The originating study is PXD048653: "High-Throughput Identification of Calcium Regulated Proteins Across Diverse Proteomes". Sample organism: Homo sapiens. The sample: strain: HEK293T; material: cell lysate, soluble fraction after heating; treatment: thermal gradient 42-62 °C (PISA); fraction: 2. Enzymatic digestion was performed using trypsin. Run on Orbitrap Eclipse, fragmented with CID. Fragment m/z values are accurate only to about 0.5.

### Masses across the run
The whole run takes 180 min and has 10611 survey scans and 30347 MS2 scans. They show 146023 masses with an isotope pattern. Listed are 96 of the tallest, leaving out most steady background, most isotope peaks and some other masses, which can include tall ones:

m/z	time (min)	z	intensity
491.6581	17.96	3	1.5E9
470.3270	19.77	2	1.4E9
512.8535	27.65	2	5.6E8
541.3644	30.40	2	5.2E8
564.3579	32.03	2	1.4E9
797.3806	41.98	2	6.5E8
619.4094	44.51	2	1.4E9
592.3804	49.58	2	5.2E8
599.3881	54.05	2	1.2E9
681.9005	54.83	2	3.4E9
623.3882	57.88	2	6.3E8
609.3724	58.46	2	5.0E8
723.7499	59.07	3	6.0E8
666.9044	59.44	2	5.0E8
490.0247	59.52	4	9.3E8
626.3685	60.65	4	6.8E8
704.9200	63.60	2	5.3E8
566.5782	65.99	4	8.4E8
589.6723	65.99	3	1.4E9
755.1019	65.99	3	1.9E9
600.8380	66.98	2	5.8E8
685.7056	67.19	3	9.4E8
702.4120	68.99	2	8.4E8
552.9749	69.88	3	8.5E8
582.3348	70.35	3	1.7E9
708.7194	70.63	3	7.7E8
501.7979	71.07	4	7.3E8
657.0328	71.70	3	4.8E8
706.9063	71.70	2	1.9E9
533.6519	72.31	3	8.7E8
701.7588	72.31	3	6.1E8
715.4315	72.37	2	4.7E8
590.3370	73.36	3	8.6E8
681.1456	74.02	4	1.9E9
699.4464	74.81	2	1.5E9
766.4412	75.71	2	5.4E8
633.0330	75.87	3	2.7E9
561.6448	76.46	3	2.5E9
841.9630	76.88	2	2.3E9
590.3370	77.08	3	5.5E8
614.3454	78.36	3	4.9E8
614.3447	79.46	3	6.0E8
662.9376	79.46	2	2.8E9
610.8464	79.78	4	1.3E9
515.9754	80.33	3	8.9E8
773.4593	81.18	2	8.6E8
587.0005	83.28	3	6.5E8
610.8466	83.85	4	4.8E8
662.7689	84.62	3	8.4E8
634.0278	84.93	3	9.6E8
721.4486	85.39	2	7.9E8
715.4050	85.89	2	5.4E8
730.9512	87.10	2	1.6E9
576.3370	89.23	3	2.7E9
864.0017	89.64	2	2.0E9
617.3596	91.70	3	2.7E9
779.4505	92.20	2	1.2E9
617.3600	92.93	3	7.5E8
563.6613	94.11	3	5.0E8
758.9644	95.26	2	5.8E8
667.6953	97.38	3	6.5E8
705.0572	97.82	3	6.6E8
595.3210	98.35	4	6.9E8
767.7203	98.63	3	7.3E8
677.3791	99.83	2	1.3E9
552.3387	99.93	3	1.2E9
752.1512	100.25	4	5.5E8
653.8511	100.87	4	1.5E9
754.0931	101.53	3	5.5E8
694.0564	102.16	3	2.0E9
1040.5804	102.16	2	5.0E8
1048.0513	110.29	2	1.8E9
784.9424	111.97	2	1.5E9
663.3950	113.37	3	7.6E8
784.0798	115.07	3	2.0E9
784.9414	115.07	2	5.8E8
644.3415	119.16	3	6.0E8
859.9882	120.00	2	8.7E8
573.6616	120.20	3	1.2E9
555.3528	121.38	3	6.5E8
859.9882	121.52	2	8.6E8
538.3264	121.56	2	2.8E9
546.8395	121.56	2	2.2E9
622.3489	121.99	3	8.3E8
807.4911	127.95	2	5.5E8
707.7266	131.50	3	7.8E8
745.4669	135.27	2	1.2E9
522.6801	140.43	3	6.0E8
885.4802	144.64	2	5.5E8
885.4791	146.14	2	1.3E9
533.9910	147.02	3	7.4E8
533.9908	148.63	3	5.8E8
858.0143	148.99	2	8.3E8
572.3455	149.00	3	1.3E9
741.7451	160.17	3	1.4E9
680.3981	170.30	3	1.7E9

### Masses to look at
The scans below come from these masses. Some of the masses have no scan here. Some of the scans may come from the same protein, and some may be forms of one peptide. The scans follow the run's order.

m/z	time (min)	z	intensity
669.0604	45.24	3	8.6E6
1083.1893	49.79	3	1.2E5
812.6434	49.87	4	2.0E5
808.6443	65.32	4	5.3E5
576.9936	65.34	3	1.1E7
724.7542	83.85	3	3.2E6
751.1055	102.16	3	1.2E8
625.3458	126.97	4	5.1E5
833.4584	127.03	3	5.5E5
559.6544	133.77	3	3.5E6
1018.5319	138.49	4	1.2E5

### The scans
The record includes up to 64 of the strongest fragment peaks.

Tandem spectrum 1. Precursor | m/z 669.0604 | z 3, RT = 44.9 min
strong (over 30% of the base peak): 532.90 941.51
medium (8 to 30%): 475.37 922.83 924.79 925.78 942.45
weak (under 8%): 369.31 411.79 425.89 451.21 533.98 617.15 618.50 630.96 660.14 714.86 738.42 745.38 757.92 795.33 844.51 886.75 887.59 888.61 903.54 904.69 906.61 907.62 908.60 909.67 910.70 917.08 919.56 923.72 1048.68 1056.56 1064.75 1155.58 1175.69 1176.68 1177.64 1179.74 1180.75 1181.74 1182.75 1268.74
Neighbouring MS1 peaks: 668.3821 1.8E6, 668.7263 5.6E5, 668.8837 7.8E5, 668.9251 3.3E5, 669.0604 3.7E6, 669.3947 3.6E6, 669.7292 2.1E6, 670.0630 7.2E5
Peak identities: y9 745.38, y11 941.51, y12 1056.56, b1^2 369.31, b2^2 425.89, b3^2 475.37, b4^2 532.90, b6^2 630.96, y11 iso1 942.45
Assignment: [TMTpro]-K[TMTpro]LVDPVAGSGGPGSR (99%)

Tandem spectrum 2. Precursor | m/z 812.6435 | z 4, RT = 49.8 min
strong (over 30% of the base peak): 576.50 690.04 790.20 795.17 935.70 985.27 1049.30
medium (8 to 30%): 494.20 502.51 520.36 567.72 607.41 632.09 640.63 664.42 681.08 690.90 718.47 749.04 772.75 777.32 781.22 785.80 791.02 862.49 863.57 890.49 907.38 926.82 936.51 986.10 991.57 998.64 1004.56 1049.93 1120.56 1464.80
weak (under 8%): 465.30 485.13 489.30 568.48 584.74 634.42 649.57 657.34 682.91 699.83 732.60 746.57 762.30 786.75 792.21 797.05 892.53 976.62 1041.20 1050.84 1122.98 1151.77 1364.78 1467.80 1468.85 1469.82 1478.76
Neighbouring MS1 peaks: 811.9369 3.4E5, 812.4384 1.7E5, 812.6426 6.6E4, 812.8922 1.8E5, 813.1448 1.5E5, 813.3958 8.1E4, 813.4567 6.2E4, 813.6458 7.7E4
Peak identities: y8^2 465.30, y14^2 790.20, y15^2 863.57, y16^2 907.38, y17^2 935.70, y18^2 985.27, y19^2 1049.30, y19^3 699.83, y20^3 749.04, y25^2 1364.78, b3 520.36, b4 607.41, b5 664.42, b7 890.49, b8 1004.56, b11^2 690.04, b12^2 718.47, b26^2 1468.85, y13-NH3 1464.80, a7 or y23^3 862.49
Assignment: [TMTpro]-SGASGPENFQVGSM[Oxidation]PPAQQQITSGQMHR (95%)

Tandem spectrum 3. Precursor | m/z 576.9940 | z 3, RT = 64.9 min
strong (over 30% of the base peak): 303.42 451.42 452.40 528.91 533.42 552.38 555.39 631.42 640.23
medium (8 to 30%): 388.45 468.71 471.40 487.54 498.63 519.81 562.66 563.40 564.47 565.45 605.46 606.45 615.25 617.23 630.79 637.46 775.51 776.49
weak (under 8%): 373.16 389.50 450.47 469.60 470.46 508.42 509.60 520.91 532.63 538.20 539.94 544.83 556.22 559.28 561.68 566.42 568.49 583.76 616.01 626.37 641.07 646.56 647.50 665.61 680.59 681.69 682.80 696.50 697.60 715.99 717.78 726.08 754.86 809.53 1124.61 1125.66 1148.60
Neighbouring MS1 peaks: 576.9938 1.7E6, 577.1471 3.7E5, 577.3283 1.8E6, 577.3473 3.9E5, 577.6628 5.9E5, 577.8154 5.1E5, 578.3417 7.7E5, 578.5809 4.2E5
Peak identities: y1 451.42, y3 665.61, b2 533.42, b3 646.56, b4 775.51, b4^2 388.45, b8^2 640.23, y3-H2O 647.50, b5^2 or y5-H2O^2 468.71, y1 iso1 452.40
Assignment: [TMTpro]-VELEC[Carbamidomethyl]ETIK[TMTpro] (99%)

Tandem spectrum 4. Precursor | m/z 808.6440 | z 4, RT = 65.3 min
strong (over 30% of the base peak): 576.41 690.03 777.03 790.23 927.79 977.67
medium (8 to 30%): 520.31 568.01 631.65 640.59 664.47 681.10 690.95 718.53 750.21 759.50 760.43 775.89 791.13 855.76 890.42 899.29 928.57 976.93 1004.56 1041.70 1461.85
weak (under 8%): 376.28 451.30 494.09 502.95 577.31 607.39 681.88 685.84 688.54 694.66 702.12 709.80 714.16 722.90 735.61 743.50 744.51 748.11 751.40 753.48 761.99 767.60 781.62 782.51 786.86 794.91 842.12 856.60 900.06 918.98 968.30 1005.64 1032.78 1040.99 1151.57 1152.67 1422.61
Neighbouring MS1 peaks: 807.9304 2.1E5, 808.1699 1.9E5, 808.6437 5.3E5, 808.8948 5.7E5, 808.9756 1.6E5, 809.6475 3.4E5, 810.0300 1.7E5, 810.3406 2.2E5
Compared with scan 2, the neutral mass is about 16.00 Da lighter. Recurring here: that scan's b3, b4, b5, b7, b8, b11^2, b12^2 and y14^2. Moved by the same mass, divided by the ion's charge: that scan's y15^2 to 855.76, y16^2 to 899.29, y17^2 to 927.79, y18^2 to 976.93, y19^2 to 1040.99.
Peak identities: y14^2 790.23, y15^2 855.76, y16^2 899.29, y17^2 927.79, y18^2 976.93, y19^2 1040.99, b3 520.31, b4 607.39, b5 664.47, b7 890.42, b8 1004.56, b9 1151.57, b9^2 576.41, b10^2 640.59, b11^2 690.03, b12^2 718.53, b8 iso1 1005.64, b9 iso1 1152.67
Assignment: [TMTpro]-SGASGPENFQVGSMPPAQQQITSGQMHR (90%)

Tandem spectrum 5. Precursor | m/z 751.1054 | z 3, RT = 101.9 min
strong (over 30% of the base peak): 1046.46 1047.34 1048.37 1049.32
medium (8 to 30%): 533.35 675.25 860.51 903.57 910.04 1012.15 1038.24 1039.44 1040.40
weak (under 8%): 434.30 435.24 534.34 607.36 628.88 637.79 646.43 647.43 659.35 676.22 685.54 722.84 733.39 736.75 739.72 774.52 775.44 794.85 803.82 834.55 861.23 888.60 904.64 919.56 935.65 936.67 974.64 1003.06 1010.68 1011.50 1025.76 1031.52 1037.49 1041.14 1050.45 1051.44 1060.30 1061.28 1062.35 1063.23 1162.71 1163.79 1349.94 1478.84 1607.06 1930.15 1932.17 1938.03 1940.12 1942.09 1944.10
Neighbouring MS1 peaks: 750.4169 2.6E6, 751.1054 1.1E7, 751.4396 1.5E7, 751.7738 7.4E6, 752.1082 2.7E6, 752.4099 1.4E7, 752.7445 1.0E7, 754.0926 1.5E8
Peak identities: y2 607.36, y4 834.55, y5 935.65, y7 1162.71, y8^2 675.25, b1 434.30, b2 533.35, b3 646.43, b4 774.52, b5 903.57, b12^2 1039.44, b1 iso1 435.24, b2 iso1 534.34, b3 iso1 647.43, b5 iso1 904.64, y5 iso1 936.67
Assignment: [TMTpro]-EVIQEWNLTNIK[TMTpro]R (99%)

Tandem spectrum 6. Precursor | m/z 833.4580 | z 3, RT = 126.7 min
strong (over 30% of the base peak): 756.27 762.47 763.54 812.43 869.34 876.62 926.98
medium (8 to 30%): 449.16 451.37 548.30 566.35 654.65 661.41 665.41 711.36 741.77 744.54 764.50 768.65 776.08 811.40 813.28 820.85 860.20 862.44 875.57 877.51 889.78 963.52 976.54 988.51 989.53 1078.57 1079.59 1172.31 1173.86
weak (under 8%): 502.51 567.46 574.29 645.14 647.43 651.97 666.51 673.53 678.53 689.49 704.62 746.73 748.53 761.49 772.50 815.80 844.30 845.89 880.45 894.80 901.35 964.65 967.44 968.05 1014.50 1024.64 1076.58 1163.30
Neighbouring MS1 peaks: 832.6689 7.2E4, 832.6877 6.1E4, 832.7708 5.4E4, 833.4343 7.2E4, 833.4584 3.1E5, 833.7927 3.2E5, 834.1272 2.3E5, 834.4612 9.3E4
Peak identities: y1 451.37, y2 566.35, y3 665.41, y4 762.47, y5 876.62, y6 963.52, y7 1078.57, y8^2 756.27, y10^2 862.44, y11^2 926.98, y12^2 976.54, b4 449.16, b5 548.30, b8 875.57, b9 988.51, b10^2 711.36, b11^2 768.65, b13^2 869.34, b16^2 1024.64, y4-H2O 744.54, b13-H2O^2 860.20, y9^2 or b12^2 812.43, y2 iso1 567.46, y4 iso1 763.54, y5 iso1 877.51, y6 iso1 964.65, y7 iso1 1079.59
Assignment: FGEDVVEVIK[TMTpro]DSNPVDK[TMTpro] (99%)

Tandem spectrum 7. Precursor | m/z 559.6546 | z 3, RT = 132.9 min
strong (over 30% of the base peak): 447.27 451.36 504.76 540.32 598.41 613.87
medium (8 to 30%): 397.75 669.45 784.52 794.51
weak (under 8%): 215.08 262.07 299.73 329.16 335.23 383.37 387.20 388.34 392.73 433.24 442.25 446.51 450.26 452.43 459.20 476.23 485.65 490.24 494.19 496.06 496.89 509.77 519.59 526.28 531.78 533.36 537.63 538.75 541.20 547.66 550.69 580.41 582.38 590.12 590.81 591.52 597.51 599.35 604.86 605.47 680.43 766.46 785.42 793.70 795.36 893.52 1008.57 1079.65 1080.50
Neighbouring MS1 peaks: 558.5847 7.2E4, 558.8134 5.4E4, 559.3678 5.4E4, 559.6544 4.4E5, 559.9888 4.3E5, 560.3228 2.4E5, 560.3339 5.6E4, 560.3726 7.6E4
Peak identities: y1 451.36, y2 598.41, y2^2 299.73, y3 669.45, y3^2 335.23, y4 784.52, y4^2 392.73, y5^2 442.25, b2 533.36, b3 680.43, b4 794.51, b4^2 397.75, b5 893.52, b5^2 447.27, b6 1008.57, b6^2 504.76, b7 1079.65, b7^2 540.32, b8^2 613.87, b8-H2O^2 604.86, y1 iso1 452.43, y2 iso1 599.35, y4 iso1 785.42, b4 iso1 795.36, b7 iso1 1080.50
Assignment: [TMTpro]-DLFNVDAFK[TMTpro] (99%)

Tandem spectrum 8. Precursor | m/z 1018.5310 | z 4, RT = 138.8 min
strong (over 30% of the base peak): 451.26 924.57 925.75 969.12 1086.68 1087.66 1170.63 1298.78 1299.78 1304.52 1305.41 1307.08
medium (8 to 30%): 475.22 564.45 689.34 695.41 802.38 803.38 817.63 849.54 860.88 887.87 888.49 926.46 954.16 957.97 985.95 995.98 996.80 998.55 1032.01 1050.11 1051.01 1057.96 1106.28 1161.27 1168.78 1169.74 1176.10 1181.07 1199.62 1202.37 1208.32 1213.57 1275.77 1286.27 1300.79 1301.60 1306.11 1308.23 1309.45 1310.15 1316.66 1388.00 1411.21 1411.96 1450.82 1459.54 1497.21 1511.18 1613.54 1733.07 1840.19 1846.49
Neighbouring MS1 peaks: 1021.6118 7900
Peak identities: no ion series assigned
Assignment: no peptide assigned

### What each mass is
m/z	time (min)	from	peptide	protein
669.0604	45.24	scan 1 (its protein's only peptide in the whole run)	[TMTpro]-K[TMTpro]LVDPVAGSGGPGSR	CD2BP2 (rests on one peptide)
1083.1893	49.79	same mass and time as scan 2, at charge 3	[TMTpro]-SGASGPENFQVGSM[Oxidation]PPAQQQITSGQMHR	TLN1
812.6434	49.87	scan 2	[TMTpro]-SGASGPENFQVGSM[Oxidation]PPAQQQITSGQMHR	TLN1
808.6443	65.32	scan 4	[TMTpro]-SGASGPENFQVGSMPPAQQQITSGQMHR	TLN1
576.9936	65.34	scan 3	[TMTpro]-VELEC[Carbamidomethyl]ETIK[TMTpro]	NDC80
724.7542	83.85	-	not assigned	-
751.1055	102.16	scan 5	[TMTpro]-EVIQEWNLTNIK[TMTpro]R	TLN1
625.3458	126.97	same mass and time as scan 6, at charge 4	FGEDVVEVIK[TMTpro]DSNPVDK[TMTpro]	DOCK7
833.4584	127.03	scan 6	FGEDVVEVIK[TMTpro]DSNPVDK[TMTpro]	DOCK7
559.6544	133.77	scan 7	[TMTpro]-DLFNVDAFK[TMTpro]	NDC80
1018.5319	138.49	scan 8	not assigned	-

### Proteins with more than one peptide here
- Scans 2, 4 and 5: 2 peptides of Talin-1 (TLN1, Q9Y490). These scans cover residues 346-358 and 455-482 of its 2541 residues.
- Scans 3 and 7: 2 peptides of Kinetochore protein NDC80 homolog (NDC80, O14777). These scans cover residues 256-264 and 338-346 of its 642 residues.